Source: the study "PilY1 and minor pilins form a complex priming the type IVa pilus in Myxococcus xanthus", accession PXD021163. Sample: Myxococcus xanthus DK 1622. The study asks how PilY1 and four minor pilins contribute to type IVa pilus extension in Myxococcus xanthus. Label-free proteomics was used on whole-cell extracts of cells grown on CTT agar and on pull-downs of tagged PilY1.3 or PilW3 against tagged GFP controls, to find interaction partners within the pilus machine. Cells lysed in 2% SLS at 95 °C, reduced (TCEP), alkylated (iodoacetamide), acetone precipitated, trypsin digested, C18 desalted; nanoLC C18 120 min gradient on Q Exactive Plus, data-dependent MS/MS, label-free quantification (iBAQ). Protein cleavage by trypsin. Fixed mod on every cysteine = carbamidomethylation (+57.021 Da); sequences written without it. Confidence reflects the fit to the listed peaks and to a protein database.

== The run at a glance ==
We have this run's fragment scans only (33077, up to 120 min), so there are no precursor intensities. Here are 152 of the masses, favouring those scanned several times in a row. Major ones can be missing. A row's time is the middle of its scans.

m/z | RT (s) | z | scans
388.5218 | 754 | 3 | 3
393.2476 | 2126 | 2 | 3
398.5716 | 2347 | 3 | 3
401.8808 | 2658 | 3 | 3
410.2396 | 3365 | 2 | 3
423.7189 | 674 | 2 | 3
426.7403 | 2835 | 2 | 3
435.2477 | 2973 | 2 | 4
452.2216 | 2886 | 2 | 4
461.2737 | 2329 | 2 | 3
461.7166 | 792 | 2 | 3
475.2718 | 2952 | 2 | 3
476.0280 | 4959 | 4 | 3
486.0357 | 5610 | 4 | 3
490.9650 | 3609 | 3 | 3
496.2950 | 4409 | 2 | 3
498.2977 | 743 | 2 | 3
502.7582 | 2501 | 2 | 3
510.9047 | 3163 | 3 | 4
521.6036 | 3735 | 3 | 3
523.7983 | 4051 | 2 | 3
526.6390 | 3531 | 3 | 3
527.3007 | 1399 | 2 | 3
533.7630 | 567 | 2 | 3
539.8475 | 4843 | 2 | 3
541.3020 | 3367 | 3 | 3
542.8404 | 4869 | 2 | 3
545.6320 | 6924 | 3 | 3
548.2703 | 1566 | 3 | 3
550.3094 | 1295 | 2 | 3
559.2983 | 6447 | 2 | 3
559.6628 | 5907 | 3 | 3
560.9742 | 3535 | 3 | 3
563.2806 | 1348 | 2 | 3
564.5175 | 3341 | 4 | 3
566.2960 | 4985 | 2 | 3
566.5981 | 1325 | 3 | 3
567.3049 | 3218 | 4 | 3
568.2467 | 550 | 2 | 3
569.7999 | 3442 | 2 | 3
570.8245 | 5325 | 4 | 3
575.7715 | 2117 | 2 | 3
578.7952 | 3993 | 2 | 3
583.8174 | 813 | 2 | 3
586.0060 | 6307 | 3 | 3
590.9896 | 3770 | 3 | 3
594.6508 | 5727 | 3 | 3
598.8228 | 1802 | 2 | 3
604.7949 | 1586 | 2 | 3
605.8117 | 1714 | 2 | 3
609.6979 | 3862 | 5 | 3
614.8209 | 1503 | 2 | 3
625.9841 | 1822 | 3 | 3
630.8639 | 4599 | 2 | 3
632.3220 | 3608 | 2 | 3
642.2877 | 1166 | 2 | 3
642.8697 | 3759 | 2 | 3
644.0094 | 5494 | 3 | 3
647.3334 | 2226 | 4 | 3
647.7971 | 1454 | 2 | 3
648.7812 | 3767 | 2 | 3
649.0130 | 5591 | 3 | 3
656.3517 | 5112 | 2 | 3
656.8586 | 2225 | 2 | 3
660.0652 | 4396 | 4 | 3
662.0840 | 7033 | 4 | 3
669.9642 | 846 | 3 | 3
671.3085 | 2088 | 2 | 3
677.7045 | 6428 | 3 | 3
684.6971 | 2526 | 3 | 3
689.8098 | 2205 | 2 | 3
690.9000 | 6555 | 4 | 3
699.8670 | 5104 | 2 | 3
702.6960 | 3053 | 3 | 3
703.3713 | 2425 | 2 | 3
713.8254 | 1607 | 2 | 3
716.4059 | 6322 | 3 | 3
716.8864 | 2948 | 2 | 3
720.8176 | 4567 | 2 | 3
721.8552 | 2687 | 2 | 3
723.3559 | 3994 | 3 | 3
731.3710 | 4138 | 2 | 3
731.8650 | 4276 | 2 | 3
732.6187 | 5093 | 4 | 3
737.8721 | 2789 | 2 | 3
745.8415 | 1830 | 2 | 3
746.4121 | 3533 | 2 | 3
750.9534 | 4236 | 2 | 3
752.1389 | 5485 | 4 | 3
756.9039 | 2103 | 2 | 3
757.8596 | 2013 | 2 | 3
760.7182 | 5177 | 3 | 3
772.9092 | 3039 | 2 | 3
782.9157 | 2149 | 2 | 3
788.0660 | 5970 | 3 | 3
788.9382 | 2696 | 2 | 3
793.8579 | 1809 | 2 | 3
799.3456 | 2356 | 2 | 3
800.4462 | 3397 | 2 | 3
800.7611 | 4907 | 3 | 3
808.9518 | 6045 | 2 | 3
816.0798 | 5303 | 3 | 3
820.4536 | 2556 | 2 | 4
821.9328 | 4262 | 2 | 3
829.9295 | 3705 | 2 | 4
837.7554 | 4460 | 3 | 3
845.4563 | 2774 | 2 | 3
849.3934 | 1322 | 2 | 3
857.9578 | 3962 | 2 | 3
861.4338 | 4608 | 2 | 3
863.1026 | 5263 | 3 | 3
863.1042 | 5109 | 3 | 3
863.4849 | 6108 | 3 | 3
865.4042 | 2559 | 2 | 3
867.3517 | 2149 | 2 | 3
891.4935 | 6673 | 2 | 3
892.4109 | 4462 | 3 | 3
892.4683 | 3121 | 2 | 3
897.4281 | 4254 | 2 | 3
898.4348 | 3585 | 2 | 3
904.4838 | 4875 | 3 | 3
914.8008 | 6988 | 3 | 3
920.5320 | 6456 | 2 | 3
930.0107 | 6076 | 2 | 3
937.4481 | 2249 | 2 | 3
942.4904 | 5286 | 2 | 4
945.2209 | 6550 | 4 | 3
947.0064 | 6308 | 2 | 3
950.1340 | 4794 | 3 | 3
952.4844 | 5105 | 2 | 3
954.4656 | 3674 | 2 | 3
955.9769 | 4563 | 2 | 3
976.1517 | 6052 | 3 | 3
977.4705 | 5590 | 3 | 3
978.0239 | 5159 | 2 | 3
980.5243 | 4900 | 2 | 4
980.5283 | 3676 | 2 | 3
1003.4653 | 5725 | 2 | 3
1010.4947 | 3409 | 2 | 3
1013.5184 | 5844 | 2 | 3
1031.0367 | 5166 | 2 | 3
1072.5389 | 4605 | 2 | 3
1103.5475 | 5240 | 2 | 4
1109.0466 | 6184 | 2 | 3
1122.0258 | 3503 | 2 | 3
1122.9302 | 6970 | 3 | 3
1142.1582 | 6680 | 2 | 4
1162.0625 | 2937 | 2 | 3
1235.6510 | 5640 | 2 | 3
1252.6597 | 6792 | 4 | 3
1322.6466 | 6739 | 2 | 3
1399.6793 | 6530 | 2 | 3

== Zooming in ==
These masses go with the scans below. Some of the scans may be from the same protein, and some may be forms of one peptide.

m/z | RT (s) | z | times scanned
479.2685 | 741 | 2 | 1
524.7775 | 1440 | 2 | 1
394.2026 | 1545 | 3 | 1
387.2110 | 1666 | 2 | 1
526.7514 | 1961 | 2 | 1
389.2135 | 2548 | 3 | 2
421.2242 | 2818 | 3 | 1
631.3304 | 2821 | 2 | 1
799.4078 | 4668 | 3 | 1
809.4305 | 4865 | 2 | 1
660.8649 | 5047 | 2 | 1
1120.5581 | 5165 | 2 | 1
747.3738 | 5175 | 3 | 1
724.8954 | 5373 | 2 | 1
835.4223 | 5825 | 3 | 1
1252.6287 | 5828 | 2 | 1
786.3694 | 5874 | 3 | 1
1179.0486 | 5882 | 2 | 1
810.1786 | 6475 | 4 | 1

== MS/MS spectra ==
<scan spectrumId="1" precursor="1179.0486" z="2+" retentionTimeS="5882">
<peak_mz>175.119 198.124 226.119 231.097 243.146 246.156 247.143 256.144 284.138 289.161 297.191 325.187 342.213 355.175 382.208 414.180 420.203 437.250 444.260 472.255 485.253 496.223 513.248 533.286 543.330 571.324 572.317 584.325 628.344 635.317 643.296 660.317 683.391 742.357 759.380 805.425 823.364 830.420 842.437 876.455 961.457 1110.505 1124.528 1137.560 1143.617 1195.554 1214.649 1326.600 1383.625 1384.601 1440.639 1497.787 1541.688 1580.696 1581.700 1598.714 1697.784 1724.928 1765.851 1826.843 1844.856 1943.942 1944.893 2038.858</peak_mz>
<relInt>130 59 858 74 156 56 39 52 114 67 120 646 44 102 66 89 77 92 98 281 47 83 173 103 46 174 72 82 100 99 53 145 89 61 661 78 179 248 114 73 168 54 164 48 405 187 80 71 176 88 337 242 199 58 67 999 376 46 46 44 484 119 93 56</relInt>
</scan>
Candidate: GMPQVFVGTGGMAYMAPELMNR [confident]
Annotation: 175.119 -> y1, 289.161 -> y2, 420.203 -> y3, 533.286 -> y4, 830.420 -> y7, 961.457 -> y8, 1124.528 -> y9, 1195.554 -> y10, 1326.600 -> y11, 1383.625 -> y12, 1440.639 -> y13, 1541.688 -> y14, 1697.784 -> y16, 1844.856 -> y17, 414.180 -> b4, 513.248 -> b5, 660.317 -> b6, 759.380 -> b7, 1598.714 -> b16, 1826.843 -> y17-H2O, 496.223 -> b5-NH3, 643.296 -> b6-NH3, 742.357 -> b7-NH3, 1580.696 -> b16-H2O, 1581.700 -> b16-NH3, 485.253 -> a5, 198.124 -> int(PQ-CO), 226.119 -> int(PQ), 247.143 -> int(VF), 325.187 -> int(PQV), 472.255 -> int(PQVF), 571.324 -> int(PQVFV), 628.344 -> int(PQVFVG)

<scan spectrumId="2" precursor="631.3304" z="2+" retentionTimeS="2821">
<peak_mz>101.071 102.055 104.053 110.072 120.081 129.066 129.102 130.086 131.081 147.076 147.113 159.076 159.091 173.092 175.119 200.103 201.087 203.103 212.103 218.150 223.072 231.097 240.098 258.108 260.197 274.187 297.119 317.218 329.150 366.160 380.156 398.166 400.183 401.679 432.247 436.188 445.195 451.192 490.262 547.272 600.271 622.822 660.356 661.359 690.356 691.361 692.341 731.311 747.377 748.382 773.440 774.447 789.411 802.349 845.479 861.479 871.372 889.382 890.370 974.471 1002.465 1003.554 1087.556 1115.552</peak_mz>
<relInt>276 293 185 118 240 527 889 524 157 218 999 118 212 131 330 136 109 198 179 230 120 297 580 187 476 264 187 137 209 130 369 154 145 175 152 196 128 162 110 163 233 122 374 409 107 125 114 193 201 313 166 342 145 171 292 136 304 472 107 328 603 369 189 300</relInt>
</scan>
Candidate: RGDAEAMASLLK [confident]
Annotation: 147.113 -> y1, 260.197 -> y2, 600.271 -> b6, 731.311 -> b7, 366.160 -> b7 2+, 802.349 -> b8, 401.679 -> b8 2+, 889.382 -> b9, 445.195 -> b9 2+, 1002.465 -> b10, 1115.552 -> b11, 129.102 -> y1-H2O, 130.086 -> y1-NH3, 871.372 -> b9-H2O, 436.188 -> b9-H2O 2+, 974.471 -> a10, 1087.556 -> a11, 622.822 -> precursor-NH3 2+, 102.055 -> imm. E, 104.053 -> imm. M

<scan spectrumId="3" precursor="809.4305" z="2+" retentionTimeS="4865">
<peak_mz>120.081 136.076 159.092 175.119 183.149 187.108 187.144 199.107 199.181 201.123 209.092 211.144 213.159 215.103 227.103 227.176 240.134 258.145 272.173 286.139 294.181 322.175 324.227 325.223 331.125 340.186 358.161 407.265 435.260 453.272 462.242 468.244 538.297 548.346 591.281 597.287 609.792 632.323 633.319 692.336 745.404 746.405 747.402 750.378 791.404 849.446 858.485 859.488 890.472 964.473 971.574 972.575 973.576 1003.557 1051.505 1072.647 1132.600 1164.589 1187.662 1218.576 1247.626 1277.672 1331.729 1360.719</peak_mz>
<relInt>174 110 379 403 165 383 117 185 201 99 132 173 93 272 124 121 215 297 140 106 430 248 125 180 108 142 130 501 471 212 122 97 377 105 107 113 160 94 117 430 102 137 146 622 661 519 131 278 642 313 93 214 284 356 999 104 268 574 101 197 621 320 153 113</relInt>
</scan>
Candidate: VGTIDELVVTETWR [confident]
Annotation: 175.119 -> y1, 462.242 -> y3, 692.336 -> y5, 791.404 -> y6, 890.472 -> y7, 1003.557 -> y8, 1132.600 -> y9, 1247.626 -> y10, 1360.719 -> y11, 258.145 -> b3, 240.134 -> b3-H2O, 468.244 -> b5-H2O, 597.287 -> b6-H2O, 358.161 -> int(IDE), 159.092 -> imm. W
Probable co-eluting peptide: EPILLSDVPDSYIR/2 at m/z 808.93, with 227.103 -> b2, 340.186 -> b3, 453.272 -> b4, 538.297 -> y4, 750.378 -> y6, 849.446 -> y7, 964.473 -> y8, 1051.505 -> y9, 1164.589 -> y10, 1277.672 -> y11

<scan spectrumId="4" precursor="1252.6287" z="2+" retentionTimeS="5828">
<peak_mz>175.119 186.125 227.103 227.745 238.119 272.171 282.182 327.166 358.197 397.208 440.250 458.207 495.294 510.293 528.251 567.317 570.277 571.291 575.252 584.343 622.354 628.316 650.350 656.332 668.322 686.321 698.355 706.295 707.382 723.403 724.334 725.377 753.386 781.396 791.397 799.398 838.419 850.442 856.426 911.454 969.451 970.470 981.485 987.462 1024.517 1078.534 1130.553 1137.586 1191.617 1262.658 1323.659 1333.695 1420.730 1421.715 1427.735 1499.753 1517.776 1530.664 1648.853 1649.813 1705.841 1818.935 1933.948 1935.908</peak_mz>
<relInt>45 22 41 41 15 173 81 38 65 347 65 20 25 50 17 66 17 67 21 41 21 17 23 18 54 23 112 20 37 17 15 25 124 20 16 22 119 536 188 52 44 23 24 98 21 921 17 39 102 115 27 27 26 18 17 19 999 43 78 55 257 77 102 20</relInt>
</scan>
Candidate: SAMPALDLGMPSAAIPMPPPSAEPR [fairly confident]
Annotation: 175.119 -> y1, 272.171 -> y2, 656.332 -> y6, 753.386 -> y7, 850.442 -> y8, 981.485 -> y9, 1078.534 -> y10, 1191.617 -> y11, 1262.658 -> y12, 1333.695 -> y13, 1420.730 -> y14, 1517.776 -> y15, 1705.841 -> y17, 1818.935 -> y18, 1933.948 -> y19, 458.207 -> b5, 571.291 -> b6, 686.321 -> b7, 799.398 -> b8, 856.426 -> b9, 987.462 -> b10, 1499.753 -> y15-H2O, 781.396 -> b8-H2O, 838.419 -> b9-H2O, 969.451 -> b10-H2O, 227.103 -> int(EP), 282.182 -> int(PAL), 327.166 -> int(PSAA), 397.208 -> int(PALD), 440.250 -> int(PSAAI), 510.293 -> int(PALDL), 567.317 -> int(PALDLG)

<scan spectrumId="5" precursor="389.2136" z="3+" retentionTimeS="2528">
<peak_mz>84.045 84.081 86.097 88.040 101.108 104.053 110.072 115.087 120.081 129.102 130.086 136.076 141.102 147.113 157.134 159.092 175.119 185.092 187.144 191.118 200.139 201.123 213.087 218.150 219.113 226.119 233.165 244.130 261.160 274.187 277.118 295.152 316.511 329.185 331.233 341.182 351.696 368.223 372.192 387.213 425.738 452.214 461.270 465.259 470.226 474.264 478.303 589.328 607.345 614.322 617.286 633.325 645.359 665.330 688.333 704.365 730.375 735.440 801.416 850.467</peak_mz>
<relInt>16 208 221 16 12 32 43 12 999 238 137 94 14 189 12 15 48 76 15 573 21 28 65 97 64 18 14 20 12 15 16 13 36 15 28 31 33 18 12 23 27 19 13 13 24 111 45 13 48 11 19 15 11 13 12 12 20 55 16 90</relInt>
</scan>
Candidate: AFPDKEFLAK [confident]
Annotation: 147.113 -> y1, 218.150 -> y2, 331.233 -> y3, 478.303 -> y4, 607.345 -> y5, 735.440 -> y6, 368.223 -> y6 2+, 850.467 -> y7, 425.738 -> y7 2+, 474.264 -> y8 2+, 316.511 -> y8 3+, 219.113 -> b2, 688.333 -> b6, 129.102 -> y1-H2O, 130.086 -> y1-NH3, 200.139 -> y2-H2O, 201.123 -> y2-NH3, 465.259 -> y8-H2O 2+, 191.118 -> a2, 185.092 -> int(PD-CO), 213.087 -> int(PD), 233.165 -> int(FL-CO), 244.130 -> int(DK), 261.160 -> int(FL), 277.118 -> int(EF), 341.182 -> int(PDK), 470.226 -> int(PDKE), 730.375 -> int(PDKEFL), 84.045 -> imm. E-H2O, 84.081 -> imm. K-NH3, 86.097 -> imm. L/I, 88.040 -> imm. D, 101.108 -> imm. K, 120.081 -> imm. F

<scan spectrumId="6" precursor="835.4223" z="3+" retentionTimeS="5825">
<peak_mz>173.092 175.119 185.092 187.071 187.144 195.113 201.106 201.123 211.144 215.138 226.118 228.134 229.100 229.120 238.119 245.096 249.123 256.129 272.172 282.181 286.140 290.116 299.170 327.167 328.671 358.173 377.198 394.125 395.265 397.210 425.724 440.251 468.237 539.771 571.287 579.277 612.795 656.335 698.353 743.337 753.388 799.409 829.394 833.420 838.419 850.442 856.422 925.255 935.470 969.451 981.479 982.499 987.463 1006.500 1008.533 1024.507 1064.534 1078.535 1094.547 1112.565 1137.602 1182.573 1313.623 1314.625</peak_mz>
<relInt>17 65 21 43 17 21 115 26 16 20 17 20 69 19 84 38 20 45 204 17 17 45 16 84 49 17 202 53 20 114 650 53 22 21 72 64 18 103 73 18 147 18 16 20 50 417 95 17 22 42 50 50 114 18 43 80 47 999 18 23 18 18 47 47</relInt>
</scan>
The same neutral mass as scan 4, in a different charge state and at about the same time. The peaks in common include that scan's b10, y1, y2, y6, y7, y8, y9 and y10.
Candidate: SAMPALDLGMPSAAIPMPPPSAEPR [fairly confident]
Annotation: 175.119 -> y1, 272.172 -> y2, 656.335 -> y6, 328.671 -> y6 2+, 753.388 -> y7, 377.198 -> y7 2+, 850.442 -> y8, 425.724 -> y8 2+, 981.479 -> y9, 1078.535 -> y10, 539.771 -> y10 2+, 290.116 -> b3, 571.287 -> b6, 799.409 -> b8, 856.422 -> b9, 987.463 -> b10, 1313.623 -> b14, 833.420 -> y8-NH3, 838.419 -> b9-H2O, 969.451 -> b10-H2O, 185.092 -> int(PS), 195.113 -> int(PP), 201.106 -> int(MP-CO), 201.123 -> int(LD-CO), 211.144 -> int(IP), 229.100 -> int(MP), 229.120 -> int(LD), 238.119 -> int(PSA-H2O), 256.129 -> int(PSA), 282.181 -> int(PAL), 286.140 -> int(DLG), 327.167 -> int(PSAA), 397.210 -> int(PALD), 440.251 -> int(PSAAI), 579.277 -> int(PPPSAE), 1314.625 -> b14 M+1

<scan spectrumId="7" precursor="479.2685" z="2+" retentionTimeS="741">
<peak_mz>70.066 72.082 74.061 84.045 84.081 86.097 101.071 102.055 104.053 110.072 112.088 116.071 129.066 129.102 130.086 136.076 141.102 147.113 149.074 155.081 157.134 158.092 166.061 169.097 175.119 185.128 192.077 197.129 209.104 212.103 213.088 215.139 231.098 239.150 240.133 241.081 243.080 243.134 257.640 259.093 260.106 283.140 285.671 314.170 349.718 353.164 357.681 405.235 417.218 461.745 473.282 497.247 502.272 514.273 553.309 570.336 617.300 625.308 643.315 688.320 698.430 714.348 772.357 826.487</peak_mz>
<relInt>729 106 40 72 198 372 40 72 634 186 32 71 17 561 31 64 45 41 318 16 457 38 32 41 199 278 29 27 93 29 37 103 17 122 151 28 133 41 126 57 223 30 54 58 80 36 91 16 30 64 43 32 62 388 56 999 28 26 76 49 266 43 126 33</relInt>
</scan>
Candidate: MQKPALNR [confident]
Annotation: 175.119 -> y1, 473.282 -> y4, 570.336 -> y5, 285.671 -> y5 2+, 698.430 -> y6, 349.718 -> y6 2+, 826.487 -> y7, 260.106 -> b2, 158.092 -> y1-NH3, 553.309 -> y5-NH3, 405.235 -> y7-NH3 2+, 243.080 -> b2-NH3, 141.102 -> int(PA-CO), 157.134 -> int(AL-CO), 169.097 -> int(PA), 185.128 -> int(AL), 70.066 -> imm. P, 84.045 -> imm. Q-NH3, 84.081 -> imm. K-NH3, 86.097 -> imm. L/I, 101.071 -> imm. Q, 104.053 -> imm. M, 112.088 -> imm. R-NH3

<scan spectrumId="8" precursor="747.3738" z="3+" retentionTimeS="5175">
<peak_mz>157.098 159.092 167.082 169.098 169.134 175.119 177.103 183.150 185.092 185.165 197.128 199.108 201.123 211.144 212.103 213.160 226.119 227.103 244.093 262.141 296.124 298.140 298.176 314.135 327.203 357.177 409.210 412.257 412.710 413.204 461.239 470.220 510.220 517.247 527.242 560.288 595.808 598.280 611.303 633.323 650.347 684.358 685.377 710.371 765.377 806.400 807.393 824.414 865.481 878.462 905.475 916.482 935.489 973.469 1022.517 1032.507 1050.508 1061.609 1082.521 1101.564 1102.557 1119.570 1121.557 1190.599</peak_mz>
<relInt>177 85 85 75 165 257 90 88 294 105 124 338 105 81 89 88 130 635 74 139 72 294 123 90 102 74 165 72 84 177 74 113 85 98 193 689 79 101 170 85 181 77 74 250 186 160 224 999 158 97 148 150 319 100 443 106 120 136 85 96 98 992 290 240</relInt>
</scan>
Candidate: SPLPSEVNPEAPSGLDQLFDK [confident]
Annotation: 262.141 -> y2, 409.210 -> y3, 650.347 -> y5, 765.377 -> y6, 878.462 -> y7, 935.489 -> y8, 1022.517 -> y9, 1119.570 -> y10, 560.288 -> y10 2+, 1190.599 -> y11, 595.808 -> y11 2+, 185.092 -> b2, 298.176 -> b3, 611.303 -> b6, 710.371 -> b7, 824.414 -> b8, 1050.508 -> b10, 1121.557 -> b11, 633.323 -> y5-NH3, 1101.564 -> y10-H2O, 167.082 -> b2-H2O, 806.400 -> b8-H2O, 807.393 -> b8-NH3, 1032.507 -> b10-H2O, 157.098 -> a2, 169.098 -> int(AP), 183.150 -> int(PL-CO), 199.108 -> int(PE-CO), 211.144 -> int(PL), 212.103 -> int(NP), 227.103 -> int(PE), 244.093 -> int(DQ), 296.124 -> int(PSE-H2O), 298.140 -> int(PEA), 314.135 -> int(PSE), 357.177 -> int(LDQ), 413.204 -> int(PSEV), 527.242 -> int(PSEVN), 598.280 -> int(PSGLDQ)

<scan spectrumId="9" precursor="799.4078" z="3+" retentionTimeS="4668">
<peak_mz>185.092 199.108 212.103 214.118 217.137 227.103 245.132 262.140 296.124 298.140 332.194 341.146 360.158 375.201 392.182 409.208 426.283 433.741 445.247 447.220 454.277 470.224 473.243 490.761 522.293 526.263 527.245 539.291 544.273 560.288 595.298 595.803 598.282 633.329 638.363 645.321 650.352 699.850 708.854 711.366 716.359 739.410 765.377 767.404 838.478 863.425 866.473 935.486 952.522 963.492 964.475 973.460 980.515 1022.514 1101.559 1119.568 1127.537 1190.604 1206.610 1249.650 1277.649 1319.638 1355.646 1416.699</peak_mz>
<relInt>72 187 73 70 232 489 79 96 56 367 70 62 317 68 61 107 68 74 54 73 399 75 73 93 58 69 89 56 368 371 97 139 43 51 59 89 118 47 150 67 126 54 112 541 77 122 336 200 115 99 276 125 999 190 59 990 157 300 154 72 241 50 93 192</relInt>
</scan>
Against scan 8, the neutral mass is about 156.10 Da heavier. The peaks in common include scan 8's y5, y6, y8, y9, y10, y10 2+, y11 and y11 2+. Shifted by that mass: scan 8's b3 to 454.277 (b4 here), b6 to 767.404 (b7 here), b7 to 866.473 (b8 here), b8 to 980.515 (b9 here), b10 to 1206.610 (b11 here).
Candidate: RSPLPSEVNPEAPSGLDQLFDK [confident]
Annotation: 262.140 -> y2, 409.208 -> y3, 522.293 -> y4, 650.352 -> y5, 765.377 -> y6, 935.486 -> y8, 1022.514 -> y9, 1119.568 -> y10, 560.288 -> y10 2+, 1190.604 -> y11, 595.803 -> y11 2+, 1319.638 -> y12, 1416.699 -> y13, 708.854 -> y13 2+, 454.277 -> b4, 638.363 -> b6, 767.404 -> b7, 866.473 -> b8, 433.741 -> b8 2+, 980.515 -> b9, 490.761 -> b9 2+, 539.291 -> b10 2+, 1206.610 -> b11, 1277.649 -> b12, 392.182 -> y3-NH3, 633.329 -> y5-NH3, 1101.559 -> y10-H2O, 699.850 -> y13-H2O 2+, 375.201 -> b7-H2O 2+, 963.492 -> b9-NH3, 595.298 -> b11-NH3 2+, 426.283 -> a4, 739.410 -> a7, 838.478 -> a8, 952.522 -> a9, 1249.650 -> a12, 185.092 -> int(SP), 199.108 -> int(PE-CO), 212.103 -> int(NP), 214.118 -> int(VN), 227.103 -> int(PE), 298.140 -> int(PEA), 341.146 -> int(NPE), 470.224 -> int(PSGLD), 527.245 -> int(PSEVN), 598.282 -> int(PSGLDQ)

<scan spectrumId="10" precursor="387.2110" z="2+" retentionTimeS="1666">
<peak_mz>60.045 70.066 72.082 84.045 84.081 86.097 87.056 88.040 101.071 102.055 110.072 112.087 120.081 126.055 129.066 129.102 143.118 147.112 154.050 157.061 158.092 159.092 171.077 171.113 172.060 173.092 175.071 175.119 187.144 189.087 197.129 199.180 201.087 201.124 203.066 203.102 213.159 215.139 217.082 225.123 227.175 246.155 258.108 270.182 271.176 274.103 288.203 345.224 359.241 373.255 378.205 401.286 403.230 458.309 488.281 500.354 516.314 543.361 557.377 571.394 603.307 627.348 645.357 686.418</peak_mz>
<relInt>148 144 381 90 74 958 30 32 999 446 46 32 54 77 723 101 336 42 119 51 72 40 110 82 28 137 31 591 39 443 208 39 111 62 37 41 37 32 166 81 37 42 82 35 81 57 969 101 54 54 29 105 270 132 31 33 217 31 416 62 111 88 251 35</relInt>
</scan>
Candidate: GAELDLR [confident]
Annotation: 175.119 -> y1, 288.203 -> y2, 403.230 -> y3, 516.314 -> y4, 645.357 -> y5, 129.066 -> b2, 258.108 -> b3, 158.092 -> y1-NH3, 271.176 -> y2-NH3, 627.348 -> y5-H2O, 101.071 -> a2, 378.205 -> precursor-H2O 2+, 173.092 -> int(AE-CO), 201.087 -> int(AE), 84.045 -> imm. E-H2O, 86.097 -> imm. L/I, 88.040 -> imm. D, 102.055 -> imm. E, 112.087 -> imm. R-NH3
Probable co-eluting peptide: SDILVAR/2 at m/z 387.23, with 203.066 -> b2, 246.155 -> y2, 345.224 -> y3, 458.309 -> y4, 571.394 -> y5, 686.418 -> y6

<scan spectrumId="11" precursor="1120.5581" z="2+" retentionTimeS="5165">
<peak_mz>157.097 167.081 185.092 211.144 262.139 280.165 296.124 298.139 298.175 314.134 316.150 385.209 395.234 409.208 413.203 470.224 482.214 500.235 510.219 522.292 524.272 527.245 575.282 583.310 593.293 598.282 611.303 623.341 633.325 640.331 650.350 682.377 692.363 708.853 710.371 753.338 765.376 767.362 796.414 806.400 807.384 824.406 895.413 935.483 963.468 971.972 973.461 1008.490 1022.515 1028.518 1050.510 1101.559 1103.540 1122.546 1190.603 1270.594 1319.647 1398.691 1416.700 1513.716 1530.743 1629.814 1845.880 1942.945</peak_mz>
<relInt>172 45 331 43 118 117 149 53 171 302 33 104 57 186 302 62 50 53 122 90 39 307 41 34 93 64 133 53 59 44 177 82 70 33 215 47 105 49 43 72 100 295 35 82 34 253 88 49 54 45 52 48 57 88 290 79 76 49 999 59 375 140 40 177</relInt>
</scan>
The same neutral mass as scan 8, at another charge and at about the same time. Shared peaks include scan 8's b10, y2, y3, y5, y6, y8, y9 and y11.
Candidate: SPLPSEVNPEAPSGLDQLFDK [confident]
Annotation: 262.139 -> y2, 409.208 -> y3, 522.292 -> y4, 650.350 -> y5, 765.376 -> y6, 935.483 -> y8, 1022.515 -> y9, 1190.603 -> y11, 1319.647 -> y12, 1416.700 -> y13, 708.853 -> y13 2+, 1530.743 -> y14, 1629.814 -> y15, 1845.880 -> y17, 1942.945 -> y18, 971.972 -> y18 2+, 1028.518 -> y19 2+, 185.092 -> b2, 298.175 -> b3, 611.303 -> b6, 710.371 -> b7, 1050.510 -> b10, 633.325 -> y5-NH3, 1101.559 -> y10-H2O, 1398.691 -> y13-H2O, 1513.716 -> y14-NH3, 963.468 -> y18-NH3 2+, 167.081 -> b2-H2O, 280.165 -> b3-H2O, 593.293 -> b6-H2O, 692.363 -> b7-H2O, 806.400 -> b8-H2O, 807.384 -> b8-NH3, 1103.540 -> b11-H2O, 157.097 -> a2, 583.310 -> a6, 682.377 -> a7, 211.144 -> int(PL), 296.124 -> int(PSE-H2O), 298.139 -> int(PEA), 314.134 -> int(PSE), 316.150 -> int(SEV), 413.203 -> int(PSEV), 470.224 -> int(PSGLD), 524.272 -> int(PLPSE), 527.245 -> int(PSEVN), 598.282 -> int(PSGLDQ), 623.341 -> int(PLPSEV)

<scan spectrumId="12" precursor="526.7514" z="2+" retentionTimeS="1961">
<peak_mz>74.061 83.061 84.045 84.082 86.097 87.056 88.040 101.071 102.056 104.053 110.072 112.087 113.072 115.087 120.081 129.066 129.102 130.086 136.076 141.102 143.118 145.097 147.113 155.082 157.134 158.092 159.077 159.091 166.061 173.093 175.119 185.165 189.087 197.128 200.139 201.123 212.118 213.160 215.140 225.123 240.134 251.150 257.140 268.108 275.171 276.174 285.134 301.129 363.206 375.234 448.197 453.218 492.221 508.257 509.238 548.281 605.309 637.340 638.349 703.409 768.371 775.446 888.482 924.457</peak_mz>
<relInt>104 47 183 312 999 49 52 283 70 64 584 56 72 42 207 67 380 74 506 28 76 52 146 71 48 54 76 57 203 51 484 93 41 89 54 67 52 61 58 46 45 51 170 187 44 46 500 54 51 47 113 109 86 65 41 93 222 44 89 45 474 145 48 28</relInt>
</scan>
Candidate: FHYIAMDR [confident]
Annotation: 175.119 -> y1, 492.221 -> y4, 605.309 -> y5, 768.371 -> y6, 453.218 -> y7 2+, 285.134 -> b2, 448.197 -> b3, 158.092 -> y1-NH3, 257.140 -> a2, 301.129 -> int(HY), 86.097 -> imm. L/I, 88.040 -> imm. D, 104.053 -> imm. M, 110.072 -> imm. H, 112.087 -> imm. R-NH3, 120.081 -> imm. F, 136.076 -> imm. Y

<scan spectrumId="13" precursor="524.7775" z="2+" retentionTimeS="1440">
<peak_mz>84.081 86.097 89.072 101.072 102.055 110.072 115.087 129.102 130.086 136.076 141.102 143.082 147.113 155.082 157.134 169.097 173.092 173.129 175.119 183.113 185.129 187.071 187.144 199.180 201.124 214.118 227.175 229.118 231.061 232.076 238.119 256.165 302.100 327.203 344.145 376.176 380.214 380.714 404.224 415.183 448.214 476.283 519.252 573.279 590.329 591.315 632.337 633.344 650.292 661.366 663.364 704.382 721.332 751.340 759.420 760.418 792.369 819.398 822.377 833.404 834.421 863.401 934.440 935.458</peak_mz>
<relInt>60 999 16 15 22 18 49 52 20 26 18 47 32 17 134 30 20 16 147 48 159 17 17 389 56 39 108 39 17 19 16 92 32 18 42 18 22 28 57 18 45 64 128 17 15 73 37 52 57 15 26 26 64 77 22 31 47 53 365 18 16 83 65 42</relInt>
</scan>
Candidate: LIACDTTVR [confident]
Annotation: 175.119 -> y1, 476.283 -> y4, 591.315 -> y5, 751.340 -> y6, 376.176 -> y6 2+, 822.377 -> y7, 935.458 -> y8, 227.175 -> b2, 199.180 -> a2, 157.134 -> int(IA-CO), 173.129 -> int(TV-CO), 183.113 -> int(TV-H2O), 185.129 -> int(IA), 201.124 -> int(TV), 232.076 -> int(AC), 86.097 -> imm. L/I
Probable co-eluting peptide: LDDALAASDR/2 at m/z 523.76, with 229.118 -> b2, 344.145 -> b3, 415.183 -> b4, 448.214 -> y4, 519.252 -> y5, 632.337 -> y6

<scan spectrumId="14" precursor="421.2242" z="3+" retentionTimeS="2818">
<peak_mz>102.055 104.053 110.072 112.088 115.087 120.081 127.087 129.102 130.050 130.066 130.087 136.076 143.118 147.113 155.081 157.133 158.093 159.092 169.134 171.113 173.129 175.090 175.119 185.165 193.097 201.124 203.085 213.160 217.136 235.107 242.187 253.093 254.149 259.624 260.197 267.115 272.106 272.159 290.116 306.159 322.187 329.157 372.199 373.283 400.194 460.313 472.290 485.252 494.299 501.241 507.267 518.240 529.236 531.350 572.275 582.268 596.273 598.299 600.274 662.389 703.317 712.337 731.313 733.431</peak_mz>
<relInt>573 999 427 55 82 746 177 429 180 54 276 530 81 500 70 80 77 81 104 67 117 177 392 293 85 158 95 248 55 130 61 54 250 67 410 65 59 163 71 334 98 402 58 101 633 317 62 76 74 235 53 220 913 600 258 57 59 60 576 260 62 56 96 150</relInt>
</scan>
The same neutral mass as scan 2, in a different charge state and at about the same time. Shared peaks include that scan's b6, b7, y1 and y2.
Candidate: RGDAEAMASLLK [confident]
Annotation: 147.113 -> y1, 260.197 -> y2, 373.283 -> y3, 460.313 -> y4, 531.350 -> y5, 662.389 -> y6, 733.431 -> y7, 329.157 -> b3, 400.194 -> b4, 529.236 -> b5, 600.274 -> b6, 731.313 -> b7, 129.102 -> y1-H2O, 130.087 -> y1-NH3, 242.187 -> y2-H2O, 582.268 -> b6-H2O, 372.199 -> a4, 501.241 -> a5, 572.275 -> a6, 703.317 -> a7, 173.129 -> int(SL-CO), 175.090 -> int(AM-CO), 201.124 -> int(SL), 203.085 -> int(AM), 254.149 -> int(ASL-H2O), 272.106 -> int(MAS-H2O), 272.159 -> int(ASL), 290.116 -> int(MAS), 102.055 -> imm. E, 104.053 -> imm. M, 112.088 -> imm. R-NH3

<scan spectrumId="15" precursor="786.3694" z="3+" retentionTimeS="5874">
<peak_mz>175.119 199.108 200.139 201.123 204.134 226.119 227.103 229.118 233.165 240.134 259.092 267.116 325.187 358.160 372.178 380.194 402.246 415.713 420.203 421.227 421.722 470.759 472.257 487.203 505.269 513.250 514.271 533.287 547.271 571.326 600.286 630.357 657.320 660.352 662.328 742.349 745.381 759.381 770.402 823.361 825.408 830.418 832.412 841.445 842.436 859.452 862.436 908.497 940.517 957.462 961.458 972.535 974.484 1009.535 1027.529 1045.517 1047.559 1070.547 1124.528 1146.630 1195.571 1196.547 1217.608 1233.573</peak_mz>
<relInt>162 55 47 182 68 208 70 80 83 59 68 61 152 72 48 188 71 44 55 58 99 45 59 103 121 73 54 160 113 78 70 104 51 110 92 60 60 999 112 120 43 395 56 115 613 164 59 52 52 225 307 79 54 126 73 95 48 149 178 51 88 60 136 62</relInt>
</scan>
The same neutral mass as scan 1, at another charge and at about the same time. Shared peaks include scan 1's b5, b7, y1, y3, y4, y7, y8 and y9.
Candidate: GMPQVFVGTGGMAYMAPELMNR [confident]
Annotation: 175.119 -> y1, 420.203 -> y3, 533.287 -> y4, 662.328 -> y5, 380.194 -> y6 2+, 830.418 -> y7, 415.713 -> y7 2+, 961.458 -> y8, 1124.528 -> y9, 513.250 -> b5, 759.381 -> b7, 974.484 -> b10, 1233.573 -> b13, 199.108 -> int(PE-CO), 226.119 -> int(PQ), 227.103 -> int(PE), 325.187 -> int(PQV), 472.257 -> int(PQVF), 571.326 -> int(PQVFV)

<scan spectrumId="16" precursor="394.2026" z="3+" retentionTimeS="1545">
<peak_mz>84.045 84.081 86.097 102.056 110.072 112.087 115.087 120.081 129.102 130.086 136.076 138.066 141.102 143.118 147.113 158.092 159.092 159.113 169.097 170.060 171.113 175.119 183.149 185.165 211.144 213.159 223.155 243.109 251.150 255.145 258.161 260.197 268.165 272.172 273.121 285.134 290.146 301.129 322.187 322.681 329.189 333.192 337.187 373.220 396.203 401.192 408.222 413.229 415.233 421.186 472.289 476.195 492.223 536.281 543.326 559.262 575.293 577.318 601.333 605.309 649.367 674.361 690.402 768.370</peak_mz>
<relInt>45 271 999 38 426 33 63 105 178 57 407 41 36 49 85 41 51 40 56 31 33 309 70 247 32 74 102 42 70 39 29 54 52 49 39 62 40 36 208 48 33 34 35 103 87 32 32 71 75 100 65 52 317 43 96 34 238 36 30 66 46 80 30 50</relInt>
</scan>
Relative to scan 12, the neutral mass is about 128.10 Da heavier. Recurring here: scan 12's y1, y4, y5 and y6. Moved by the same mass: that scan's b2 to 413.229 (b3 here).
Candidate: KFHYIAMDR [confident]
Annotation: 175.119 -> y1, 290.146 -> y2, 421.186 -> y3, 492.223 -> y4, 605.309 -> y5, 768.370 -> y6, 413.229 -> b3, 158.092 -> y1-NH3, 273.121 -> y2-NH3, 258.161 -> b2-H2O, 396.203 -> b3-NH3, 559.262 -> b4-NH3, 285.134 -> int(FH), 301.129 -> int(HY), 84.081 -> imm. K-NH3, 86.097 -> imm. L/I, 110.072 -> imm. H, 112.087 -> imm. R-NH3, 120.081 -> imm. F, 136.076 -> imm. Y

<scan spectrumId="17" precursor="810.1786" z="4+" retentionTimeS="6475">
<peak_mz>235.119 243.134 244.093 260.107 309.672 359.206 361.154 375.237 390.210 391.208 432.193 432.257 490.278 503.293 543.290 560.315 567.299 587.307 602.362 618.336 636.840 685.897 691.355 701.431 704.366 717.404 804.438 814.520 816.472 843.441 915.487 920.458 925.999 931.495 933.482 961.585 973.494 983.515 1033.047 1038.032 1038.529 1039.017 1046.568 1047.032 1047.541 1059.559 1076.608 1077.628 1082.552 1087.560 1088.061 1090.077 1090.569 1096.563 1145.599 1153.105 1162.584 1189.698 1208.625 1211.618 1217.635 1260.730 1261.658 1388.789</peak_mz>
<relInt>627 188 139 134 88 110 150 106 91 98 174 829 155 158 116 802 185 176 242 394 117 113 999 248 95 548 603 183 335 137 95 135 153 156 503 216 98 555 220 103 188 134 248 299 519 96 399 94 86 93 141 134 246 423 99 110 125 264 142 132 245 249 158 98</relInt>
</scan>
Candidate: HPGVVQVVDQNVDAARPYFVLELMQGSLR [confident]
Annotation: 375.237 -> y3, 432.257 -> y4, 560.315 -> y5, 691.355 -> y6, 804.438 -> y7, 933.482 -> y8, 1046.568 -> y9, 925.999 -> y16 2+, 983.515 -> y17 2+, 1033.047 -> y18 2+, 1090.077 -> y19 2+, 1211.618 -> y21 2+, 235.119 -> b2, 391.208 -> b4, 490.278 -> b5, 618.336 -> b6, 309.672 -> b6 2+, 717.404 -> b7, 359.206 -> b7 2+, 816.472 -> b8, 931.495 -> b9, 1059.559 -> b10, 587.307 -> b11 2+, 636.840 -> b12 2+, 843.441 -> b16 2+, 973.494 -> b18 2+, 1047.032 -> b19 2+, 1096.563 -> b20 2+, 1153.105 -> b21 2+, 1217.635 -> b22 2+, 543.290 -> y5-NH3, 1038.032 -> b19-H2O 2+, 1038.529 -> b19-NH3 2+, 1087.560 -> b20-H2O 2+, 1088.061 -> b20-NH3 2+, 1208.625 -> b22-H2O 2+, 243.134 -> int(LE), 244.093 -> int(DQ), 260.107 -> int(MQ), 1047.541 -> b19 2+ M+1, 1090.569 -> y19 2+ M+1

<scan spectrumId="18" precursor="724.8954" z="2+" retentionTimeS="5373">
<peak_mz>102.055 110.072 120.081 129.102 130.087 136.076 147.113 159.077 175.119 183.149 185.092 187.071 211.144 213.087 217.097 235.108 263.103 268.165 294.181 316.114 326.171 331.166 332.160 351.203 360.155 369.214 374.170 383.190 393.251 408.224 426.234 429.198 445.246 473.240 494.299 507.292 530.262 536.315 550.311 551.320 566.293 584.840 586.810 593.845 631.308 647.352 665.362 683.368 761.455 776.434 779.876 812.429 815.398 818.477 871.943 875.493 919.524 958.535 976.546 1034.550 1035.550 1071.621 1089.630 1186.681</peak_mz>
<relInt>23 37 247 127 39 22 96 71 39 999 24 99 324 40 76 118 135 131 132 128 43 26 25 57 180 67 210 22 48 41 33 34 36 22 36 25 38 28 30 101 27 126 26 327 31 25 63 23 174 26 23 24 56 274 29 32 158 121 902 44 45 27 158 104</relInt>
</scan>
Candidate: FDPIGTGPLGTVFK [confident]
Annotation: 147.113 -> y1, 294.181 -> y2, 393.251 -> y3, 494.299 -> y4, 551.320 -> y5, 761.455 -> y7, 818.477 -> y8, 919.524 -> y9, 976.546 -> y10, 1089.630 -> y11, 1186.681 -> y12, 593.845 -> y12 2+, 263.103 -> b2, 360.155 -> b3, 473.240 -> b4, 530.262 -> b5, 631.308 -> b6, 129.102 -> y1-H2O, 130.087 -> y1-NH3, 958.535 -> y10-H2O, 1071.621 -> y11-H2O, 536.315 -> y11-H2O 2+, 584.840 -> y12-H2O 2+, 235.108 -> a2, 332.160 -> a3, 445.246 -> a4, 159.077 -> int(GT), 183.149 -> int(PI-CO), 185.092 -> int(DP-CO), 211.144 -> int(PI), 213.087 -> int(DP), 268.165 -> int(PIG), 326.171 -> int(DPI), 369.214 -> int(PIGT), 383.190 -> int(DPIG), 426.234 -> int(PIGTG), 120.081 -> imm. F

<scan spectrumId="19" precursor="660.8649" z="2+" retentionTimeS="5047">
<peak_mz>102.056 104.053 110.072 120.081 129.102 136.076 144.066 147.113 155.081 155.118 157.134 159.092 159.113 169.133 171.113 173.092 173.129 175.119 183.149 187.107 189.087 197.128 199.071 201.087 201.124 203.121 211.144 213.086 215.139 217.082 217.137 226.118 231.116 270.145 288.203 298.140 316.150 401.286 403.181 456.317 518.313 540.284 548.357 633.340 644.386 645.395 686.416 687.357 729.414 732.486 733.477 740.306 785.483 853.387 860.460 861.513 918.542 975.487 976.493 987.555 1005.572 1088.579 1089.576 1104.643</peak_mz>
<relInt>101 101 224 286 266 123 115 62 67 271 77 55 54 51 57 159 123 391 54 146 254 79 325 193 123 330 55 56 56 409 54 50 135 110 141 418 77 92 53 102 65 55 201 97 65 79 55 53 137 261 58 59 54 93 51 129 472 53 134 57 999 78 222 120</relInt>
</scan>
Candidate: DTVSGEALFILR [confident]
Annotation: 175.119 -> y1, 288.203 -> y2, 401.286 -> y3, 548.357 -> y4, 732.486 -> y6, 861.513 -> y7, 918.542 -> y8, 1005.572 -> y9, 1104.643 -> y10, 217.082 -> b2, 316.150 -> b3, 403.181 -> b4, 987.555 -> y9-H2O, 199.071 -> b2-H2O, 298.140 -> b3-H2O, 189.087 -> a2, 159.113 -> int(VS-CO), 173.092 -> int(EA-CO), 173.129 -> int(TV-CO), 187.107 -> int(VS), 201.087 -> int(EA), 201.124 -> int(TV), 102.056 -> imm. E, 120.081 -> imm. F

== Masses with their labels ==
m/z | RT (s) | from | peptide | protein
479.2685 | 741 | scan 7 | MQKPALNR | Serine-threonine protein kinase (Q1DDC5)
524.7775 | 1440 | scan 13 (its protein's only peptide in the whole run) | LIACDTTVR | Uncharacterized protein (Q1D7V6) (rests on one peptide)
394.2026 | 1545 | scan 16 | KFHYIAMDR | Serine-threonine protein kinase (Q1DDC5)
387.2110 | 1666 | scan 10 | GAELDLR | Serine-threonine protein kinase (Q1DDC5)
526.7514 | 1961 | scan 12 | FHYIAMDR | Serine-threonine protein kinase (Q1DDC5)
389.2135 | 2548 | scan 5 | AFPDKEFLAK | Serine-threonine protein kinase (Q1DDC5)
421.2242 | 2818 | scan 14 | RGDAEAMASLLK | Acetyltransferase, GNAT family (Q1D3N9)
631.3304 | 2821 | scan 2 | RGDAEAMASLLK | Acetyltransferase, GNAT family (Q1D3N9)
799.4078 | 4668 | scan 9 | RSPLPSEVNPEAPSGLDQLFDK | Serine-threonine protein kinase (Q1DDC5)
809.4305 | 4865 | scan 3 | VGTIDELVVTETWR | Acetyltransferase, GNAT family (Q1D3N9)
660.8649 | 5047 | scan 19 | DTVSGEALFILR | Serine-threonine protein kinase (Q1DDC5)
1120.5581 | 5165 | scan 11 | SPLPSEVNPEAPSGLDQLFDK | Serine-threonine protein kinase (Q1DDC5)
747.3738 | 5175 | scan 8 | SPLPSEVNPEAPSGLDQLFDK | Serine-threonine protein kinase (Q1DDC5)
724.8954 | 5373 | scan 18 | FDPIGTGPLGTVFK | Serine-threonine protein kinase (Q1DDC5)
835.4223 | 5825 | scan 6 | SAMPALDLGMPSAAIPMPPPSAEPR | Serine-threonine protein kinase (Q1DDC5)
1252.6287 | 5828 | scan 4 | SAMPALDLGMPSAAIPMPPPSAEPR | Serine-threonine protein kinase (Q1DDC5)
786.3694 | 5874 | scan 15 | GMPQVFVGTGGMAYMAPELMNR | Serine-threonine protein kinase (Q1DDC5)
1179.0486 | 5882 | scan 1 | GMPQVFVGTGGMAYMAPELMNR | Serine-threonine protein kinase (Q1DDC5)
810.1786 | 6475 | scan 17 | HPGVVQVVDQNVDAARPYFVLELMQGSLR | Serine-threonine protein kinase (Q1DDC5)

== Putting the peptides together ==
- Scans 1, 4, 5, 6, 7, 8, 9, 10, 11, 12, 15, 16, 17, 18 and 19: 12 peptides of Serine-threonine protein kinase (MXAN_1088, Q1DDC5). These scans cover residues 1-20, 58-66, 157-181, 232-238, 242-255, 301-329, 400-421, 451-472 and 495-504 of its 516 residues.
- Scans 2, 3 and 14: 2 peptides of Acetyltransferase, GNAT family (MXAN_4566, Q1D3N9). These scans cover residues 27-38 and 90-103 of its 165 residues.